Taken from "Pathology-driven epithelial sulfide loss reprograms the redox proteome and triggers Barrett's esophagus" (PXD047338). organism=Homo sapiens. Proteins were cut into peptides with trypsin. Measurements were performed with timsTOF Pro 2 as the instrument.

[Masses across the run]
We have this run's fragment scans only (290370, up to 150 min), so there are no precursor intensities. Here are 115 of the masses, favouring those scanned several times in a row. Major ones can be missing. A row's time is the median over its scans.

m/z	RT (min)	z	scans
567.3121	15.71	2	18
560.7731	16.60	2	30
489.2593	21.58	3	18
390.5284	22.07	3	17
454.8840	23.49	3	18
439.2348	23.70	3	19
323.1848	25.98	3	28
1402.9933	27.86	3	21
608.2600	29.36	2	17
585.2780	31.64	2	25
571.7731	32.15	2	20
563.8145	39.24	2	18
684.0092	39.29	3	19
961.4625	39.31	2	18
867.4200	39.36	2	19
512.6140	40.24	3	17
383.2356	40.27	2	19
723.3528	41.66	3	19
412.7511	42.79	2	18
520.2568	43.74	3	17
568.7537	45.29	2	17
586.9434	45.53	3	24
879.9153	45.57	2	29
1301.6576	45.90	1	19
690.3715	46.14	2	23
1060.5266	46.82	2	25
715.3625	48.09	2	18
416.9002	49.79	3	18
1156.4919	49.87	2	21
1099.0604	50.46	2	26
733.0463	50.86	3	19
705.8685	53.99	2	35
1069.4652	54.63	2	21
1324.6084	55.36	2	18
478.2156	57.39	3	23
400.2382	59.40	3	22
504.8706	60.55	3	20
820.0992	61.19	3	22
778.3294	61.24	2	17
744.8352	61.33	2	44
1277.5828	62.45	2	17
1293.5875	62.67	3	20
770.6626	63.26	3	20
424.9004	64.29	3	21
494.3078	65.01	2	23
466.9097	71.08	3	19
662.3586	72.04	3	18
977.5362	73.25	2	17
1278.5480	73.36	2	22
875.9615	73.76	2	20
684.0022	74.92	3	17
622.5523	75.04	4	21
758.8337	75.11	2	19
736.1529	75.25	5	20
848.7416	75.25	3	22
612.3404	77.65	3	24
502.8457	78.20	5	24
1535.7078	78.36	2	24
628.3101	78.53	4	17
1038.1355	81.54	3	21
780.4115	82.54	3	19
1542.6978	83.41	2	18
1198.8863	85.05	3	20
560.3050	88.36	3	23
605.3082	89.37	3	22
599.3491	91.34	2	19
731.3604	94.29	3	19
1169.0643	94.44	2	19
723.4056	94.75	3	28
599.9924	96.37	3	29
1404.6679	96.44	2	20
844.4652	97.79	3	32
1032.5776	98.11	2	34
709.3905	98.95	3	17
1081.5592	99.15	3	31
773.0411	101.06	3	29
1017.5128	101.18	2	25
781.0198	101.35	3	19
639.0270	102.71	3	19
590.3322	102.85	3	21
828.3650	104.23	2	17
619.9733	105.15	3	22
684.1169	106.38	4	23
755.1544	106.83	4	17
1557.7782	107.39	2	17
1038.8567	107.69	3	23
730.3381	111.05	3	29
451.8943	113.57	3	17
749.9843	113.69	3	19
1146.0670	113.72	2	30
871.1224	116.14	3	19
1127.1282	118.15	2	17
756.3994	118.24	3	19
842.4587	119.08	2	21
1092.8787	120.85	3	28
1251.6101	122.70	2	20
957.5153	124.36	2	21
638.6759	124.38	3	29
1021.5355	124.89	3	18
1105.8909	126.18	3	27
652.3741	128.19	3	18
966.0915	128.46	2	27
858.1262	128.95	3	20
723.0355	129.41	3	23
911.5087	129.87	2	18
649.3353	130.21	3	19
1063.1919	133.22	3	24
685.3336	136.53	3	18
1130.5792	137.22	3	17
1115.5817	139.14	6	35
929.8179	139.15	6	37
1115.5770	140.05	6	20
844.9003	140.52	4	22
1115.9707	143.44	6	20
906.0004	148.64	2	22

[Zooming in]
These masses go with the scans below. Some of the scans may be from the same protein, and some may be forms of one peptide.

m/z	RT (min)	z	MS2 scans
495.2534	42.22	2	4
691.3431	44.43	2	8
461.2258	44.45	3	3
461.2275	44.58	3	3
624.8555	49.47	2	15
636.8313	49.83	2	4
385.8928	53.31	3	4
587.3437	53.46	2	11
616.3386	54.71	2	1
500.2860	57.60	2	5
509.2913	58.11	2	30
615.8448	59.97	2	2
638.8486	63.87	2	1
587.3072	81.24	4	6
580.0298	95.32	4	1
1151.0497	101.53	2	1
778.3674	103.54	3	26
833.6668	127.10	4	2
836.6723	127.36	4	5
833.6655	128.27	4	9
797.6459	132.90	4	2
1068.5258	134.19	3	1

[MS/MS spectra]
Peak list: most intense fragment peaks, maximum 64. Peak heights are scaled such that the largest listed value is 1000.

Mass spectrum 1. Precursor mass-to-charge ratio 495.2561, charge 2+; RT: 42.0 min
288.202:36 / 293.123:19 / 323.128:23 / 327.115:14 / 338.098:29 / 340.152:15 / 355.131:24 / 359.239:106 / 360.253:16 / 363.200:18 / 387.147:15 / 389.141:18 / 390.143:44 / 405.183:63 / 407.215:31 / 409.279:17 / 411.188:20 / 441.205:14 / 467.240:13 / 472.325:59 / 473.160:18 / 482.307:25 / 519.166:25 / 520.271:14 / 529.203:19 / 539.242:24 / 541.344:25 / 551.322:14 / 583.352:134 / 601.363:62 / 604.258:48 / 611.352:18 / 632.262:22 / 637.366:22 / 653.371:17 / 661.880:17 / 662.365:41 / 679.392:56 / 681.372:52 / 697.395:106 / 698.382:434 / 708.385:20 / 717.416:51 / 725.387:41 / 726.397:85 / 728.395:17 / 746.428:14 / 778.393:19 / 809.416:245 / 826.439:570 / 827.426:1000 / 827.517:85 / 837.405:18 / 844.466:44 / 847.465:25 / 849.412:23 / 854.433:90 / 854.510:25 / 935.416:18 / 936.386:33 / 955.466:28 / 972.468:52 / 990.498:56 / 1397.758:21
Peptide call: YE(-h2o)NELALR
Conf.: favoured, 80%
Next best: YENE(-h2o)LALR, outside chance, 10%
Protein: Keratin, type I cytoskeletal 13 (KRT13, P13646) (or a close relative), a common contaminant
Identified fragments for the first candidate: 826.44 is y7, 698.38 is y6-NH3, 809.42 is y7-NH3, 583.35 is y5-H2O, 359.24 is y3, 697.40 is y6-H2O, 601.36 is y5, 472.33 is y4, 288.20 is y2, 389.14 is b3

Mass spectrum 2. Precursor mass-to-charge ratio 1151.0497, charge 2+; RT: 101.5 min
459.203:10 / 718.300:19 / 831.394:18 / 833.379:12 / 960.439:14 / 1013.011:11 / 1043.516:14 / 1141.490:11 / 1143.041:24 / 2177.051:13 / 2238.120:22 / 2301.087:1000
Peptide call: TDLEMQIESLNEELAYM(ox)KK
Conf.: uncertain, 60%
Protein: Keratin, type I cytoskeletal 13 (KRT13, P13646) (or a close relative), a common contaminant, if the peptide is right
Identified fragments: 2301.09 is precursor, 718.30 is b6, 831.39 is b7, 960.44 is b8, 459.20 is b4

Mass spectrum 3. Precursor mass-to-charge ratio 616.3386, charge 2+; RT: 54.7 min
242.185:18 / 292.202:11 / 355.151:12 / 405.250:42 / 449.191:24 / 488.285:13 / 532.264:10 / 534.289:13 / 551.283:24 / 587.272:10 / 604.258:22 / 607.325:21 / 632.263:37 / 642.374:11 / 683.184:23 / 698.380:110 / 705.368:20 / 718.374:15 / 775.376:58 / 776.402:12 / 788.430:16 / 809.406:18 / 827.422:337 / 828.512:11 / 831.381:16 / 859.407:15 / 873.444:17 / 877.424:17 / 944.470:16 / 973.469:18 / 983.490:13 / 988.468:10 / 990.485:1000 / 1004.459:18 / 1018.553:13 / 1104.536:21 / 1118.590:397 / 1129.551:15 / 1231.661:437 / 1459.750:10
Peptide call: LKYEN(-nh3)ELALR
Conf.: favoured, 70%
Protein: Keratin, type I cytoskeletal 13 (KRT13, P13646) (or a close relative), a common contaminant, if the peptide is right
Identified fragments: 990.49 is y8, 1231.66 is precursor, 1118.59 is y9, 827.42 is y7, 698.38 is y6, 405.25 is b3, 551.28 is y9-NH3 2+, 607.33 is precursor-H2O 2+, 809.41 is y7-H2O, 973.47 is y8-NH3, 242.19 is b2, 944.47 is b8, 534.29 is b4

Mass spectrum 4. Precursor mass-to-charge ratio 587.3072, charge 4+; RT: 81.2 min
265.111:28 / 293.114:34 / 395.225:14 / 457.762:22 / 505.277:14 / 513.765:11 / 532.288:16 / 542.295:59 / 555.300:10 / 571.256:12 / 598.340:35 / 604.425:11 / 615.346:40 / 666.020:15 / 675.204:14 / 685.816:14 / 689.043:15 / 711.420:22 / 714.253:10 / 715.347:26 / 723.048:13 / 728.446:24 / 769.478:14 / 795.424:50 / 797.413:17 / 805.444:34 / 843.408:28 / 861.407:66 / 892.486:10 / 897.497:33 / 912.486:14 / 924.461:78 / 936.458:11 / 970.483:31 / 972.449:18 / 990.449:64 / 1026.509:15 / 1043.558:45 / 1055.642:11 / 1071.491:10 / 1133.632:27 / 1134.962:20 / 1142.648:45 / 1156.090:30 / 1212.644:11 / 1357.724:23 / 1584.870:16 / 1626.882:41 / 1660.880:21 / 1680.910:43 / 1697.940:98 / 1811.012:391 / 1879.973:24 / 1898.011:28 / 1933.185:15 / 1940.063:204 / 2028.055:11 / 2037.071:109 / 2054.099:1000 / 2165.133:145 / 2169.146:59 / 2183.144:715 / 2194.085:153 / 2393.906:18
Peptide call: YENELALRQSVEADINGLRR
Conf.: secure, 99%
Protein: Keratin, type I cytoskeletal 13 (KRT13, P13646) (or a close relative), a common contaminant
Identified fragments: 2054.10 is y18, 2183.14 is y19, 1811.01 is y16, 1940.06 is y17, 2165.13 is y19-H2O, 2037.07 is y18-NH3, 1697.94 is y15, 1142.65 is y10, 1043.56 is y9, 1680.91 is y15-NH3, 1626.88 is y14, 598.34 is y5-NH3, 293.11 is b2, 805.44 is y14-NH3 2+, 897.50 is y8-NH3, 728.45 is y6, 1357.72 is y12, 711.42 is y6-NH3, 457.76 is y8 2+, 505.28 is y13 3+, 1212.64 is y11-NH3, 513.77 is y9-NH3 2+

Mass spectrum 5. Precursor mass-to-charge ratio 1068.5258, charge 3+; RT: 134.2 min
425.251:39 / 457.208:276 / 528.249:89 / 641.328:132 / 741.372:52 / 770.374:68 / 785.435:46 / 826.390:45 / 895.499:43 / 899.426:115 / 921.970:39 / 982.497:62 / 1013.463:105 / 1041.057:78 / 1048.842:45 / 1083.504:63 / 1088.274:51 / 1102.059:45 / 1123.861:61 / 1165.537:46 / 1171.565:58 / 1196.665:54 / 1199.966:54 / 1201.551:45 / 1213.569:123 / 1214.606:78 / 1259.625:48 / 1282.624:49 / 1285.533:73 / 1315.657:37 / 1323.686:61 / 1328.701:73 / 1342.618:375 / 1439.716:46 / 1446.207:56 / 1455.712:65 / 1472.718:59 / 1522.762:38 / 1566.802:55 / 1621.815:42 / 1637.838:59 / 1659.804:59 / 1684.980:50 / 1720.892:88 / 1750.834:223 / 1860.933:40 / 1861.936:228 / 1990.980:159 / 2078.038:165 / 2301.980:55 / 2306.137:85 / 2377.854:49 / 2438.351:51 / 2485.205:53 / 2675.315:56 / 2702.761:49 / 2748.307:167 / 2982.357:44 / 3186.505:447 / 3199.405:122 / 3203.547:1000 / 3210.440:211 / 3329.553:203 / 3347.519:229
Peptide call: VLDELTLSKTDLEM(diox)QIESLNEELAYM(ox)K
Conf.: outside chance, 35%
Protein: Keratin, type I cytoskeletal 13 (KRT13, P13646) (or a close relative), a common contaminant, if the peptide is right
Identified fragments: 3203.55 is precursor, 1342.62 is y11, 457.21 is y3, 1861.94 is b16, 2078.04 is b18, 1990.98 is b17, 641.33 is y5, 1213.57 is y10, 899.43 is y7, 1013.46 is y8, 528.25 is y4, 770.37 is y6, 1455.71 is y12, 1201.55 is y20-H2O 2+

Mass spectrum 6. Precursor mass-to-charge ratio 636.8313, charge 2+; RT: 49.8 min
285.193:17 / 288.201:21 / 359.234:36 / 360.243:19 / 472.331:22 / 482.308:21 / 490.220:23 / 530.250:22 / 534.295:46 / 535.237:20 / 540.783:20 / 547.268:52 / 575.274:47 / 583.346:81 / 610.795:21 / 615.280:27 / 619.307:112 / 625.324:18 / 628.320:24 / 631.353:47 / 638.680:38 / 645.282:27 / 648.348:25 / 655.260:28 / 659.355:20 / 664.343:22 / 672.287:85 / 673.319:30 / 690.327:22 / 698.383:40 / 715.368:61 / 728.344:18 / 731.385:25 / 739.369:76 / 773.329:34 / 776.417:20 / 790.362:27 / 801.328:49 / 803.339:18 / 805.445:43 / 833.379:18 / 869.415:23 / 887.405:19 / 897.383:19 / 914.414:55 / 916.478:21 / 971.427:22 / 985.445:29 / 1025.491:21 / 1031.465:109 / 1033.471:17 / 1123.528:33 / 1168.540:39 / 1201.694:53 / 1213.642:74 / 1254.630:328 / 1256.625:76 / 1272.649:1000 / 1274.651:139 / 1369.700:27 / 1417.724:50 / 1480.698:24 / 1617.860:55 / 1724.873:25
Peptide call: LKYENELALR, carrying an aluminium ion in place of three protons (+23.958 Da) at an undetermined site
Conf.: uncertain, 40%
Protein: Keratin, type I cytoskeletal 13 (KRT13, P13646) (or a close relative), a common contaminant, if the peptide is right
Identified fragments: 1272.65 is precursor, 1031.47 is y8, 739.37 is y6, 914.41 is b7, 801.33 is b6, 534.30 is b4, 359.23 is y3, 985.45 is b8, 648.35 is b5, 628.32 is precursor-NH3 2+, 472.33 is y4, 288.20 is y2, 897.38 is b7-NH3, 625.32 is y5

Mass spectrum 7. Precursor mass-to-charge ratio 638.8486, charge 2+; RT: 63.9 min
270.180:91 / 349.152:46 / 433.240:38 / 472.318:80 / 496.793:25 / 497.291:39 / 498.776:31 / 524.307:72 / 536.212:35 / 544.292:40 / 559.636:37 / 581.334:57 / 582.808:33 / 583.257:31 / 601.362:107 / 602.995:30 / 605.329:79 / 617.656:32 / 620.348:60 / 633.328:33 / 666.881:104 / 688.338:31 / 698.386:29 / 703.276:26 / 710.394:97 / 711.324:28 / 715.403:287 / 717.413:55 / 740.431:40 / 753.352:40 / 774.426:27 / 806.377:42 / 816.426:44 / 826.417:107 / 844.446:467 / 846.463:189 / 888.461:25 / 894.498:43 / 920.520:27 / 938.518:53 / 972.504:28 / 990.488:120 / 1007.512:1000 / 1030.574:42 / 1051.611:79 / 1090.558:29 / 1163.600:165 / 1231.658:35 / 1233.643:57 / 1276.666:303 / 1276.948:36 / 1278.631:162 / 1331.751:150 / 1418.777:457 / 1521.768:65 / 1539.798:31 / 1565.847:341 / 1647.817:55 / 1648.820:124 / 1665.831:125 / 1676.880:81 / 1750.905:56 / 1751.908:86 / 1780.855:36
Peptide call: LK(fo)YENELALR
Conf.: probable, 90%
Protein: Keratin, type I cytoskeletal 13 (KRT13, P13646) (or a close relative), a common contaminant
Identified fragments: 1007.51 is y8, 844.45 is y7, 715.40 is y6, 1163.60 is y9, 990.49 is y8-NH3, 601.36 is y5, 270.18 is b2, 472.32 is y4, 433.24 is b3, 698.39 is y6-NH3

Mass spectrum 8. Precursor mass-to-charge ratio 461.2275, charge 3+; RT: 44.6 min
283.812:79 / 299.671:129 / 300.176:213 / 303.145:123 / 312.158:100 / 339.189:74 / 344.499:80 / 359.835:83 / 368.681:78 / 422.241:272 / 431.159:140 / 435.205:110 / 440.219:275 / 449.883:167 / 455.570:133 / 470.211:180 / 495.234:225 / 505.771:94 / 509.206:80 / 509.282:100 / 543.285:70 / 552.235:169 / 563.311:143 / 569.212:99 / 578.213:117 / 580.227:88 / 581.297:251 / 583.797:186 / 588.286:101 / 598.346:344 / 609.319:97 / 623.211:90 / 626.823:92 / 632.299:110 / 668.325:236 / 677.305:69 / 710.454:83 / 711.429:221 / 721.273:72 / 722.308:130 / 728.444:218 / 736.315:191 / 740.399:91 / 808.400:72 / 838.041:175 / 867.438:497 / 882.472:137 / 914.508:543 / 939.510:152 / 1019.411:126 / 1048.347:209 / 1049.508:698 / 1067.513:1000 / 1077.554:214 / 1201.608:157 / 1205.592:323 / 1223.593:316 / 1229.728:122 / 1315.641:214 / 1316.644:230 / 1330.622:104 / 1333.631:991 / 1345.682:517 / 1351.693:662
Peptide call: QSVEADINGLRR and an aluminium ion in place of three protons (+23.958 Da), position not fixed by the fragments
Conf.: uncertain, 40%
Protein: Keratin, type I cytoskeletal 13 (KRT13, P13646) (or a close relative), a common contaminant, if the peptide is right
Identified fragments: 1067.51 is y9, 1049.51 is y9-H2O, 914.51 is y8, 598.35 is y5-NH3, 422.24 is y7 2+, 711.43 is y6-NH3, 728.44 is y6, 583.80 is y10 2+, 299.67 is y5-NH3 2+

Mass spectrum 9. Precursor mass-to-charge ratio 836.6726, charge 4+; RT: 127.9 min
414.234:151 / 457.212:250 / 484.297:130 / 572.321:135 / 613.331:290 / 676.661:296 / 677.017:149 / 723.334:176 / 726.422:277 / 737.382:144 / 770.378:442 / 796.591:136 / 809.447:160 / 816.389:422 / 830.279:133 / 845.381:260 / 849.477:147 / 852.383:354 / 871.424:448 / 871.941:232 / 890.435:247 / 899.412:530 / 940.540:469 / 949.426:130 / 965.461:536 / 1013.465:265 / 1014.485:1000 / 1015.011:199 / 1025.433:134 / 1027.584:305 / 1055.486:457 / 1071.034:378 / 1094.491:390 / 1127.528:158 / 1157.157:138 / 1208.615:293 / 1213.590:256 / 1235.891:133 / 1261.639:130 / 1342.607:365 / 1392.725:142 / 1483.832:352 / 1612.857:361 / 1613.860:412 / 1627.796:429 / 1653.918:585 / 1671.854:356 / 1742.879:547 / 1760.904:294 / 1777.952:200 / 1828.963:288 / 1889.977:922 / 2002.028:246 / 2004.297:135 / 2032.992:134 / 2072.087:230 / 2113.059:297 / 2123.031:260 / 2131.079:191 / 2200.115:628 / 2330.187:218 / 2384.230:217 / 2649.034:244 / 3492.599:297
Peptide call: RVLDELTLSKTDLEM(ox)QIESLNEELAYM(ox)K
Conf.: secure, 99%
Protein: Keratin, type I cytoskeletal 13 (KRT13, P13646) (or a close relative), a common contaminant
Identified fragments: 2200.12 is b19-H2O, 1742.88 is b15-H2O, 899.41 is y7, 940.54 is b8, 770.38 is y6, 1613.86 is b14, 1342.61 is y11, 1027.58 is b9, 2113.06 is b18-H2O, 1760.90 is b15, 613.33 is b5, 726.42 is b6, 1013.47 is y8, 1213.59 is y10, 457.21 is y3, 2002.03 is b17, 871.94 is b15-H2O 2+, 2131.08 is b18, 809.45 is b7-H2O, 414.23 is b7 2+, 484.30 is b4

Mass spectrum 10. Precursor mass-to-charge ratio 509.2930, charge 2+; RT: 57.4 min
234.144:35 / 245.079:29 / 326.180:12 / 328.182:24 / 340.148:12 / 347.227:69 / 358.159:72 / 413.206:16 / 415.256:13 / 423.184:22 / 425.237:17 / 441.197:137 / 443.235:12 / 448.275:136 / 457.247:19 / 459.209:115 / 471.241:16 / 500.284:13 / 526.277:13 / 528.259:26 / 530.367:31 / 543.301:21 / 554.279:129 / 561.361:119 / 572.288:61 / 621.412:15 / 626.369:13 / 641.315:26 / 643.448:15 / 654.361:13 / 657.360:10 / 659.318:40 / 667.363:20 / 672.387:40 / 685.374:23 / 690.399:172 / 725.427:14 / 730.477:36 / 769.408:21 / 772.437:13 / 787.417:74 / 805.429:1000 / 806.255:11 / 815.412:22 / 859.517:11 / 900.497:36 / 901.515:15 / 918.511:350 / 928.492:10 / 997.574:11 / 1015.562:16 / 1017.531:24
Peptide call: VLDELTLSK
Conf.: secure, 99%
Protein: Keratin, type I cytoskeletal 13 (KRT13, P13646) (or a close relative), a common contaminant
Identified fragments: 805.43 is y7, 918.51 is y8, 690.40 is y6, 448.28 is y4, 561.36 is y5, 459.21 is internal DELT, 787.42 is y7-H2O, 358.16 is internal LDE, 347.23 is y3, 672.39 is y6-H2O, 900.50 is y8-H2O, 234.14 is y2, 328.18 is b3, 471.24 is internal LDEL, 500.28 is precursor-H2O 2+, 415.26 is internal LTLS, 340.15 is internal LDE-H2O

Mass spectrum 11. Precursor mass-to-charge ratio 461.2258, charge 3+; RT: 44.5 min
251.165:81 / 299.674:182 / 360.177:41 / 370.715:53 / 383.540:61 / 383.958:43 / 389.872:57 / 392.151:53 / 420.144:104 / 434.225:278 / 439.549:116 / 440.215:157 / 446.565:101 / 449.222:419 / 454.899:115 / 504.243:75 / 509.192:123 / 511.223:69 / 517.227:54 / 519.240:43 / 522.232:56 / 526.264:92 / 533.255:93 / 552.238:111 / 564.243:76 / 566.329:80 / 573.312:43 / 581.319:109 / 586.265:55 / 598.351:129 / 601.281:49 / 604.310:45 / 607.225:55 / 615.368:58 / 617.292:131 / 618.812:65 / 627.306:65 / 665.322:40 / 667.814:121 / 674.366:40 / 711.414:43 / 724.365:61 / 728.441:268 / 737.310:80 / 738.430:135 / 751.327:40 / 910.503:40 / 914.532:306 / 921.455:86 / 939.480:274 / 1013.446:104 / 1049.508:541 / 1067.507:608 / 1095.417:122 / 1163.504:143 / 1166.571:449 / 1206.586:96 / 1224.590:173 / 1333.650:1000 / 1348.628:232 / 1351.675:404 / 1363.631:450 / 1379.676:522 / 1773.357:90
Peptide call: QSVEADINGLRR with an aluminium ion in place of three protons (+23.958 Da); the site is not settled
Conf.: probable, 90%
Protein: Keratin, type I cytoskeletal 13 (KRT13, P13646) (or a close relative), a common contaminant
Identified fragments: 1067.51 is y9, 1049.51 is y9-H2O, 1166.57 is y10, 728.44 is y6, 299.67 is y5-NH3 2+, 598.35 is y5-NH3, 251.17 is y4 2+, 627.31 is y11 2+, 615.37 is y5, 711.41 is y6-NH3

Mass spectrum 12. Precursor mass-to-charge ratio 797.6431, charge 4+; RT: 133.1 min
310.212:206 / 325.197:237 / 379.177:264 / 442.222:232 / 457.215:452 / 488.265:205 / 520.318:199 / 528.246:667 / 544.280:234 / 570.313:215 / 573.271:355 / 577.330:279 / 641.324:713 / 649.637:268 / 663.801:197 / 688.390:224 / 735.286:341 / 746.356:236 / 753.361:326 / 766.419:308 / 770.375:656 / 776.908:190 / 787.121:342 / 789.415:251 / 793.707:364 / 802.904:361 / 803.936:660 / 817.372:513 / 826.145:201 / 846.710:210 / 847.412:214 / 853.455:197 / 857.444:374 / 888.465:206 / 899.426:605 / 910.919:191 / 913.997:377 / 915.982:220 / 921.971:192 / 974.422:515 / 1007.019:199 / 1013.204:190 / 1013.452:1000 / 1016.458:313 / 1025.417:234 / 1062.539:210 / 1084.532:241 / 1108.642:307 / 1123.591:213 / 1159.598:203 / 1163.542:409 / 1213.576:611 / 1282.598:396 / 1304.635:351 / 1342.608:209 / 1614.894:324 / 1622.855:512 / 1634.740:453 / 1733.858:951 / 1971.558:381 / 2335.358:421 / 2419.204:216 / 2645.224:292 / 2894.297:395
Compared with scan 9, this peptide measures about 156.12 Da lighter. The peaks in common include scan 9's y3, y6, y7, y8, y10 and y11. Shifted by that mass: that scan's b6 to 570.31 (b5 here).
Peptide call: VLDELTLSKTDLEM(ox)QIESLNEELAYM(ox)K
Conf.: probable, 90%
Protein: Keratin, type I cytoskeletal 13 (KRT13, P13646) (or a close relative), a common contaminant
Identified fragments: 1013.45 is y8, 641.32 is y5, 528.25 is y4, 770.38 is y6, 1213.58 is y10, 899.43 is y7, 457.22 is y3, 802.90 is b14 2+, 753.36 is y6-NH3, 577.33 is y5-CH4SO, 570.31 is b5, 1062.54 is y9-CH4SO, 1342.61 is y11, 853.46 is b8-H2O

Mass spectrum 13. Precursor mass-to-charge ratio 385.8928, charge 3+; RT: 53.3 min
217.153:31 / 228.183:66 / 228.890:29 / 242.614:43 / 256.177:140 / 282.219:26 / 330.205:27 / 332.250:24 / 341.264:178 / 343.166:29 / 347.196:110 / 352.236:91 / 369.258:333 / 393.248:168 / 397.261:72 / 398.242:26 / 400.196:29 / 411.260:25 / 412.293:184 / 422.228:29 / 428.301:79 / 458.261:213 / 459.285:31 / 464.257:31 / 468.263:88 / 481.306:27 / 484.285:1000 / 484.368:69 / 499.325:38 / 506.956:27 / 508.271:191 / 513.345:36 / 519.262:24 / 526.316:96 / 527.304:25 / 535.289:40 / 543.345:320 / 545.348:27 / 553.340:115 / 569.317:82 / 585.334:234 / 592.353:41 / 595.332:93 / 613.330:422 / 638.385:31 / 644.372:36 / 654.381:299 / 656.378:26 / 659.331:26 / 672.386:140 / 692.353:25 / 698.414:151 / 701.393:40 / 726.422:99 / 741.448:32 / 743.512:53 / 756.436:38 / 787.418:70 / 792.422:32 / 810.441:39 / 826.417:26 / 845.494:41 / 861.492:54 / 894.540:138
Against scan 9, the neutral mass is about 2188.00 Da lighter. Recurring here: scan 9's b4, b5 and b6.
Peptide call: RVLDELT(-h2o)LSK
Conf.: favoured, 70%
Next best: RVLDELTLS(-h2o)K, outside chance, 20%
Protein: Keratin, type I cytoskeletal 13 (KRT13, P13646) (or a close relative), a common contaminant
Identified fragments for the first candidate: 484.29 is b4, 613.33 is b5, 369.26 is b3, 543.35 is y5, 654.38 is y6-H2O, 585.33 is a5, 341.26 is a3, 698.41 is a6, 672.39 is y6, 256.18 is b2, 726.42 is b6, 526.32 is y5-NH3, 352.24 is b3-NH3, 787.42 is y7, 228.18 is a2, 792.42 is b7-NH3, 330.21 is y3-NH3

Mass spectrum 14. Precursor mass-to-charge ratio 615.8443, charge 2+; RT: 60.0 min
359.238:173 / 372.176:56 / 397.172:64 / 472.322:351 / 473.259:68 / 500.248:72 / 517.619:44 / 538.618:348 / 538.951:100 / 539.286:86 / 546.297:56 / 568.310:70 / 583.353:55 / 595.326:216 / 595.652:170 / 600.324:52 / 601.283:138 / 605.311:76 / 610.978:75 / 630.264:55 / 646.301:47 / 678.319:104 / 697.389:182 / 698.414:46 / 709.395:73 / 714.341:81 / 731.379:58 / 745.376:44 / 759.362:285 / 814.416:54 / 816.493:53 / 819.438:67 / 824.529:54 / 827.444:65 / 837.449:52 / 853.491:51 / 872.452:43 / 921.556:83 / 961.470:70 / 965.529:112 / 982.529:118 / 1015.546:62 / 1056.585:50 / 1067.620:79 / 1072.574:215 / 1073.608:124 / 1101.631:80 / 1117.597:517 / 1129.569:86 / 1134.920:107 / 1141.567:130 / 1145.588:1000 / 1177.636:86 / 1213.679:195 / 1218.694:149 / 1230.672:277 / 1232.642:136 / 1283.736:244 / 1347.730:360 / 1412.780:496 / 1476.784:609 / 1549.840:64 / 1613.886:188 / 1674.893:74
Peptide call: LKYENE(-h2o)LALR
Conf.: probable, 90%
Protein: Keratin, type I cytoskeletal 13 (KRT13, P13646) (or a close relative), a common contaminant
Identified fragments: 1117.60 is y9, 472.32 is y4, 759.36 is b6, 1230.67 is precursor, 697.39 is y6, 359.24 is y3, 583.35 is y5, 872.45 is b7

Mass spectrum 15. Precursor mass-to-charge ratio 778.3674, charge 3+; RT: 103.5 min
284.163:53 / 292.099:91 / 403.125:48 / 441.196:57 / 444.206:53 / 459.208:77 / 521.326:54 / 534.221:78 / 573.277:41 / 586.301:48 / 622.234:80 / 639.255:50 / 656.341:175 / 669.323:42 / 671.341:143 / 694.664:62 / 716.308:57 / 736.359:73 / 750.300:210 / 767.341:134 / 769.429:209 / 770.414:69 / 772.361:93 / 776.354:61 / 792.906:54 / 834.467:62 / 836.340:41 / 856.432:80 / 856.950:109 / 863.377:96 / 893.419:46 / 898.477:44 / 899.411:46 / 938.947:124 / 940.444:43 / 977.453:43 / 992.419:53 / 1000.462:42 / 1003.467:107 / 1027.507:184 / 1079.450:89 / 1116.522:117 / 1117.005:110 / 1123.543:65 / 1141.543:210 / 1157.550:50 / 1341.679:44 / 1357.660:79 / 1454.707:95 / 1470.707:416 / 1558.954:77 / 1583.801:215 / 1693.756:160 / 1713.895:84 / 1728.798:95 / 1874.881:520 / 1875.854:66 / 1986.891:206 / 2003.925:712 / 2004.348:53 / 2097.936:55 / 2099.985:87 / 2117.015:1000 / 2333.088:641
Peptide call: TDLEM(diox)QIESLNEELAYM(ox)KK
Conf.: probable, 90%
Protein: Keratin, type I cytoskeletal 13 (KRT13, P13646) (or a close relative), a common contaminant
Identified fragments: 2117.02 is y17, 2003.93 is y16, 2333.09 is precursor, 1874.88 is y15, 1470.71 is y12, 1583.80 is y13, 1141.54 is y9, 750.30 is b6, 769.43 is y6, 1986.89 is y16-NH3, 1027.51 is y8, 656.34 is y5, 671.34 is y11 2+, 1116.52 is y18 2+, 863.38 is b7, 772.36 is precursor-H2O 3+, 1079.45 is b9, 2099.99 is y17-NH3, 622.23 is b5, 856.43 is y14 2+, 534.22 is internal LEM(diox)Q, 459.21 is b4, 1123.54 is y9-H2O, 834.47 is y7-CH4SO, 441.20 is b4-H2O, 992.42 is b8, 444.21 is internal ESLN, 1341.68 is y11, 898.48 is y7

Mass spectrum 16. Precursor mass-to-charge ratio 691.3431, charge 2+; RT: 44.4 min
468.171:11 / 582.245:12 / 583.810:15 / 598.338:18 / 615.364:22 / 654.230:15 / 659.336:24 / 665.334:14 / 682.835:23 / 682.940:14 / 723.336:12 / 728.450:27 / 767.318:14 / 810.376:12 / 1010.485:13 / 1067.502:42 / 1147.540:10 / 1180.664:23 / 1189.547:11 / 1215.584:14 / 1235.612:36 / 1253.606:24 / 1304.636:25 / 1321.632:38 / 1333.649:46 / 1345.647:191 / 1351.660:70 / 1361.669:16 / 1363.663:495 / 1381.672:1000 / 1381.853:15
Peptide call: QSVEADINGLRR and an aluminium ion in place of three protons (+23.958 Da), position not fixed by the fragments
Conf.: uncertain, 40%
Protein: Keratin, type I cytoskeletal 13 (KRT13, P13646) (or a close relative), a common contaminant, if the peptide is right
Identified fragments: 1381.67 is precursor, 1067.50 is y9, 1235.61 is y11-H2O, 728.45 is y6, 1253.61 is y11, 682.84 is precursor-NH3 2+, 615.36 is y5, 598.34 is y5-NH3, 654.23 is b6, 767.32 is b7, 468.17 is b4, 1189.55 is b11-H2O

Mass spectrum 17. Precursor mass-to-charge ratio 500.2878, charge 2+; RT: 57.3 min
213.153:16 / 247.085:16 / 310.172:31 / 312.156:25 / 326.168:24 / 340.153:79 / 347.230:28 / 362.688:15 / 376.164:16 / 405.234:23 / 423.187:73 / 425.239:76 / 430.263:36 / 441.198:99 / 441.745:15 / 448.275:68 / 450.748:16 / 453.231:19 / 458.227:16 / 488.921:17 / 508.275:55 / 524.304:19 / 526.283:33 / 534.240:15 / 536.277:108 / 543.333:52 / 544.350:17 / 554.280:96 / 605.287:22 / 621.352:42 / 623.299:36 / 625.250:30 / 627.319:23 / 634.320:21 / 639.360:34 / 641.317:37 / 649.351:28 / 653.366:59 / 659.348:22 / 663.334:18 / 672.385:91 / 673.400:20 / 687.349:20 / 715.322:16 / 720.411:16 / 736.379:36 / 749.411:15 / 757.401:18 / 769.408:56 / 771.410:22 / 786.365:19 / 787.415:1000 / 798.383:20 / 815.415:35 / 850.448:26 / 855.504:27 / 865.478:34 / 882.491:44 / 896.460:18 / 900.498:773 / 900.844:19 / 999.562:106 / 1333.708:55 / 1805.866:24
Peptide call: VLDE(-h2o)LTLSK
Conf.: uncertain, 40%
Next best: VLD(-h2o)ELTLSK, uncertain, 40%; VLDELT(-h2o)LSK, outside chance, 5%
Protein: Keratin, type I cytoskeletal 13 (KRT13, P13646) (or a close relative), a common contaminant
Identified fragments for the first candidate: 787.42 is y7, 900.50 is y8, 999.56 is precursor, 441.20 is internal DE(-h2o)LT, 672.39 is y6, 448.28 is y4, 769.41 is y7-H2O, 882.49 is y8-H2O, 430.26 is y4-H2O, 310.17 is b3-H2O, 347.23 is y3, 326.17 is internal E(-h2o)LT, 453.23 is internal LDE(-h2o)L, 450.75 is y8 2+, 441.75 is y8-H2O 2+

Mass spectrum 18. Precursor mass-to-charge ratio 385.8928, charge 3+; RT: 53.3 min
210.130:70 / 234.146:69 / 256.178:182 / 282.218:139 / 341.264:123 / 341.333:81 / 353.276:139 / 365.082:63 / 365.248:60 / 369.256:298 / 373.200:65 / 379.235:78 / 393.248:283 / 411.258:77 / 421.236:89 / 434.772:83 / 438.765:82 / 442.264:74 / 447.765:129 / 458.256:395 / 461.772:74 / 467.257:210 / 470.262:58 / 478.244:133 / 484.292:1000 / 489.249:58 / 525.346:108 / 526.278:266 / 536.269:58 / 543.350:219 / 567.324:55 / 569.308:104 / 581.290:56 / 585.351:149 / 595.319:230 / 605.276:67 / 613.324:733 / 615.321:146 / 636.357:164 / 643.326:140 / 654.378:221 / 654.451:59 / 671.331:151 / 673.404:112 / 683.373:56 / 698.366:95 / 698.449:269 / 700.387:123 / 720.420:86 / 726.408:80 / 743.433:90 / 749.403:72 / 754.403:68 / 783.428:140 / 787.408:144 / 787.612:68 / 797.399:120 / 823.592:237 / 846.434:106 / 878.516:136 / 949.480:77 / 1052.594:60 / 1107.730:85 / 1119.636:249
Relative to scan 9, this peptide measures about 2188.00 Da lighter. Recurring here: scan 9's b4, b5 and b6.
Peptide call: RVLDELT(-h2o)LSK
Conf.: probable, 85%
Protein: Keratin, type I cytoskeletal 13 (KRT13, P13646) (or a close relative), a common contaminant
Identified fragments: 484.29 is b4, 613.32 is b5, 369.26 is b3, 595.32 is b5-H2O, 654.38 is y6-H2O, 543.35 is y5, 467.26 is b4-NH3, 256.18 is b2, 787.41 is y7, 341.26 is a3, 525.35 is y5-H2O, 726.41 is b6, 461.77 is b8 2+, 234.15 is y2

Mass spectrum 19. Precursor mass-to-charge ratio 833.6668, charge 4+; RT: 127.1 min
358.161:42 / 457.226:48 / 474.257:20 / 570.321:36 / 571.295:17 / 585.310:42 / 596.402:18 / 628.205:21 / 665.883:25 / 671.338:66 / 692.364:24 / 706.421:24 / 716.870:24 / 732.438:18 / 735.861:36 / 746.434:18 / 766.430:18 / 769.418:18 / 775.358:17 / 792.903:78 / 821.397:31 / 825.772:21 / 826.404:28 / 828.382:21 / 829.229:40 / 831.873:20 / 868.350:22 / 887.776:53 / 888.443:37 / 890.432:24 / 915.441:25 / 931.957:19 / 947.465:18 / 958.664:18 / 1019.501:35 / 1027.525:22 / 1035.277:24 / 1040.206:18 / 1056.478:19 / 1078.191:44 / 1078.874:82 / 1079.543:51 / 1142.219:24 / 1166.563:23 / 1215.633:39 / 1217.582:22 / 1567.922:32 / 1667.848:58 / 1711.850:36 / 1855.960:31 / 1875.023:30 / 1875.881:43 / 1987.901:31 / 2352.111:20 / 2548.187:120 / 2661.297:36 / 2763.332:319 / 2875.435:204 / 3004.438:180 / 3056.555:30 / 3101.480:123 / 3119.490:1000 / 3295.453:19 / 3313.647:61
Relative to scan 15, the neutral mass is about 998.56 Da heavier. Shared peaks include that scan's y6, y8 and y11 2+.
Peptide call: VLDELTLSKTDLEM(diox)QIESLNEELAYM(ox)KK
Conf.: probable, 85%
Protein: Keratin, type I cytoskeletal 13 (KRT13, P13646) (or a close relative), a common contaminant
Identified fragments: 3119.49 is y26, 2875.44 is y24, 3004.44 is y25, 3101.48 is y26-H2O, 2548.19 is y21, 671.34 is y11 2+, 887.78 is y22 3+, 457.23 is b4, 1078.19 is y27 3+, 358.16 is internal LDE, 585.31 is y4, 1215.63 is b11, 735.86 is y12 2+, 1711.85 is y14, 2661.30 is y22, 570.32 is b5, 1217.58 is b21 2+, 1027.53 is y8, 766.43 is b7-H2O, 769.42 is y6, 571.30 is y14 3+

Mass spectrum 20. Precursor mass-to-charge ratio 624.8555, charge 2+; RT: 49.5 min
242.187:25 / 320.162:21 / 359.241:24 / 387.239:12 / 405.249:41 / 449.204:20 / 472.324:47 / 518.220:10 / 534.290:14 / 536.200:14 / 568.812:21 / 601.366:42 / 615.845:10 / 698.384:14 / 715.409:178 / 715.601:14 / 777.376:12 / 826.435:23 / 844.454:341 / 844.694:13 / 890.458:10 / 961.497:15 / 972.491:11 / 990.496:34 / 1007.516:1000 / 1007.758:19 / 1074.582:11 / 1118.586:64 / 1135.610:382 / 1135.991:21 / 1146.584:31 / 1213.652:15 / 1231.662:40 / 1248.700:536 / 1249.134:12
Relative to scan 14, the neutral mass is about 18.02 Da heavier. The peaks in common include that scan's y3 and y4. Moved by the same mass: that scan's b6 to 777.38, b7 to 890.46, y5 to 601.37, y6 to 715.41, y9 to 1135.61.
Peptide call: LKYENELALR
Conf.: secure, 99%
Protein: Keratin, type I cytoskeletal 13 (KRT13, P13646) (or a close relative), a common contaminant
Identified fragments: 1007.52 is y8, 1248.70 is precursor, 1135.61 is y9, 844.45 is y7, 715.41 is y6, 1118.59 is y9-NH3, 472.32 is y4, 601.37 is y5, 405.25 is b3, 990.50 is y8-NH3, 242.19 is b2, 359.24 is y3, 826.44 is y7-H2O, 961.50 is b8, 534.29 is b4, 698.38 is y6-NH3, 536.20 is internal YENE, 777.38 is b6, 387.24 is b3-H2O, 1074.58 is b9, 615.85 is precursor-H2O 2+, 890.46 is b7

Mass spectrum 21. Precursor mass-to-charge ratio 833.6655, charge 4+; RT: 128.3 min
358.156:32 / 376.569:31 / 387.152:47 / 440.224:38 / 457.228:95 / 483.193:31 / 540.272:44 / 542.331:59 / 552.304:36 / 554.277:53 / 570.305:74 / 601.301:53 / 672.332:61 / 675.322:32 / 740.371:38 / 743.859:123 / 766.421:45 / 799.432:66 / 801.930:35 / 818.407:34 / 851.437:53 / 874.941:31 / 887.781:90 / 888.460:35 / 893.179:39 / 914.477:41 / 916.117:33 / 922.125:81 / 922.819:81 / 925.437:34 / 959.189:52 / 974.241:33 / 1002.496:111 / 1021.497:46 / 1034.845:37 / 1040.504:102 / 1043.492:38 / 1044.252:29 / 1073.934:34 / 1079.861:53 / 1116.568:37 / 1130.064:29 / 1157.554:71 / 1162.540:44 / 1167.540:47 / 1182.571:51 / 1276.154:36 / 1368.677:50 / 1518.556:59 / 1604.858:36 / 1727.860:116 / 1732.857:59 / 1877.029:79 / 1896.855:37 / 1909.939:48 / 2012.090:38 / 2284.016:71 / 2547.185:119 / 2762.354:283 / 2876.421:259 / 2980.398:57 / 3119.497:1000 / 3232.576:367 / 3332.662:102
Peptide call: VLDELTLSKTDLEM(ox)QIESLNEELAYM(diox)KK
Conf.: uncertain, 40%
Protein: Keratin, type I cytoskeletal 13 (KRT13, P13646) (or a close relative), a common contaminant, if the peptide is right
Identified fragments: 3119.50 is y26, 3232.58 is y27, 2762.35 is y23, 2876.42 is b25-H2O, 743.86 is y12 2+, 1727.86 is y14, 1040.50 is y26 3+, 457.23 is b4, 887.78 is y22 3+, 570.31 is b5, 1157.55 is y9, 672.33 is y5, 1732.86 is b15, 601.30 is y4, 766.42 is b7-H2O, 914.48 is y7, 1043.49 is y8, 552.30 is b5-H2O

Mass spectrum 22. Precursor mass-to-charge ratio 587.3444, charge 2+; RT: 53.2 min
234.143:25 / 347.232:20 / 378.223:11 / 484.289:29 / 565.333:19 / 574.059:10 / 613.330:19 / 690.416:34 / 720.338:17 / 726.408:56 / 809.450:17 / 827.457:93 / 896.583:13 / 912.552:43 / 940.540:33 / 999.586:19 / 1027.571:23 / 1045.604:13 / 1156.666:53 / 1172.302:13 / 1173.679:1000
Compared with scan 18, this peptide measures about 18.02 Da heavier. Recurring here: scan 18's b4, b5, b6 and y2.
Peptide call: RVLDELTLSK
Conf.: secure, 99%
Protein: Keratin, type I cytoskeletal 13 (KRT13, P13646) (or a close relative), a common contaminant
Identified fragments: 1173.68 is precursor, 827.46 is b7, 726.41 is b6, 912.55 is a8, 940.54 is b8, 484.29 is b4, 234.14 is y2, 1027.57 is b9, 347.23 is y3, 613.33 is b5, 809.45 is b7-H2O

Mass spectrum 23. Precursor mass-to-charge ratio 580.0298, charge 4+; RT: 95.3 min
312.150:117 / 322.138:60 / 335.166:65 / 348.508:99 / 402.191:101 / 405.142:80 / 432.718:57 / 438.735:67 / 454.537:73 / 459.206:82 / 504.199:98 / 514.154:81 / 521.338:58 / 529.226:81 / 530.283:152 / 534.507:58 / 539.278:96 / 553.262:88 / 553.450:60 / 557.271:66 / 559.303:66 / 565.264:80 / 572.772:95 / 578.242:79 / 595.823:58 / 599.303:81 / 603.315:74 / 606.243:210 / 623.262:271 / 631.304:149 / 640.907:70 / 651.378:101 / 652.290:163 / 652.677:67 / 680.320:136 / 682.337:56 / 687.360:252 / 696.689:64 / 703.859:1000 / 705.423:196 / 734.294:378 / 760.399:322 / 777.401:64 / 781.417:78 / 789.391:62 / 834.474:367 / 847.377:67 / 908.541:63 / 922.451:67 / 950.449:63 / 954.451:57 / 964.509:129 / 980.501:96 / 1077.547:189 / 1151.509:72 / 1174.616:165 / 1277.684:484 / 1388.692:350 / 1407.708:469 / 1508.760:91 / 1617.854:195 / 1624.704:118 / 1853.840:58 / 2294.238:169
Against scan 15, this peptide measures about 15.99 Da lighter. Recurring here: scan 15's b4. Moved by the same mass: scan 15's b5 to 606.24, b6 to 734.29, b7 to 847.38.
Peptide call: TDLEM(ox)QIESLNEELAYM(ox)KK
Conf.: uncertain, 60%
Protein: Keratin, type I cytoskeletal 13 (KRT13, P13646) (or a close relative), a common contaminant, if the peptide is right
Identified fragments: 734.29 is b6, 834.47 is y7-CH4SO, 606.24 is b5, 312.15 is b3-H2O, 459.21 is b4, 847.38 is b7

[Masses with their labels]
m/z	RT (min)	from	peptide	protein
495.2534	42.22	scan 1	YE(-h2o)NELALR (site uncertain)	KRT13 (or a close relative), a contaminant
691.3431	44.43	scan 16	QSVEADINGLRR, carrying an aluminium ion in place of three protons (+23.958 Da) at an undetermined site (only a guess)	KRT13 (or a close relative), a contaminant, if the peptide is right
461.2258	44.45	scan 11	QSVEADINGLRR and an aluminium ion in place of three protons (+23.958 Da), position not fixed by the fragments	KRT13 (or a close relative), a contaminant
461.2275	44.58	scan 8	QSVEADINGLRR + an aluminium ion in place of three protons (+23.958 Da) (site open) (only a guess)	KRT13 (or a close relative), a contaminant, if the peptide is right
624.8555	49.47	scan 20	LKYENELALR	KRT13 (or a close relative), a contaminant
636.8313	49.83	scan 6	LKYENELALR plus an aluminium ion in place of three protons (+23.958 Da), site not determined (only a guess)	KRT13 (or a close relative), a contaminant, if the peptide is right
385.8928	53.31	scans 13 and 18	RVLDELT(-h2o)LSK	KRT13 (or a close relative), a contaminant
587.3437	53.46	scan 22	RVLDELTLSK	KRT13 (or a close relative), a contaminant
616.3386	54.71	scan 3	LKYEN(-nh3)ELALR (uncertain)	KRT13 (or a close relative), a contaminant, if the peptide is right
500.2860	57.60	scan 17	VLDE(-h2o)LTLSK (site uncertain)	KRT13 (or a close relative), a contaminant
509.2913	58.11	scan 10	VLDELTLSK	KRT13 (or a close relative), a contaminant
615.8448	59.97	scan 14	LKYENE(-h2o)LALR	KRT13 (or a close relative), a contaminant
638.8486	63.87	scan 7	LK(fo)YENELALR	KRT13 (or a close relative), a contaminant
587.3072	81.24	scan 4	YENELALRQSVEADINGLRR	KRT13 (or a close relative), a contaminant
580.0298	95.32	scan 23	TDLEM(ox)QIESLNEELAYM(ox)KK (uncertain)	KRT13 (or a close relative), a contaminant, if the peptide is right
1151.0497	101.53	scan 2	TDLEMQIESLNEELAYM(ox)KK (uncertain)	KRT13 (or a close relative), a contaminant, if the peptide is right
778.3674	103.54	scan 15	TDLEM(diox)QIESLNEELAYM(ox)KK	KRT13 (or a close relative), a contaminant
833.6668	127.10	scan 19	VLDELTLSKTDLEM(diox)QIESLNEELAYM(ox)KK	KRT13 (or a close relative), a contaminant
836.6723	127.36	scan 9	RVLDELTLSKTDLEM(ox)QIESLNEELAYM(ox)K	KRT13 (or a close relative), a contaminant
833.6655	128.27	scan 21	VLDELTLSKTDLEM(ox)QIESLNEELAYM(diox)KK (only a guess)	KRT13 (or a close relative), a contaminant, if the peptide is right
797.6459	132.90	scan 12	VLDELTLSKTDLEM(ox)QIESLNEELAYM(ox)K	KRT13 (or a close relative), a contaminant
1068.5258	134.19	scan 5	VLDELTLSKTDLEM(diox)QIESLNEELAYM(ox)K (only a guess)	KRT13 (or a close relative), a contaminant, if the peptide is right

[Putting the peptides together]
- Scans 1, 4, 7, 9, 10, 11, 12, 13, 14, 15, 17, 18, 19, 20 and 22: 10 peptides of Keratin, type I cytoskeletal 13 (KRT13, P13646), a common contaminant. These scans cover residues 192-241 of its 458 residues. 4 of the peptides could also come from a close relative. Scans 2, 3, 5, 6, 8, 16, 21 and 23 may belong here too.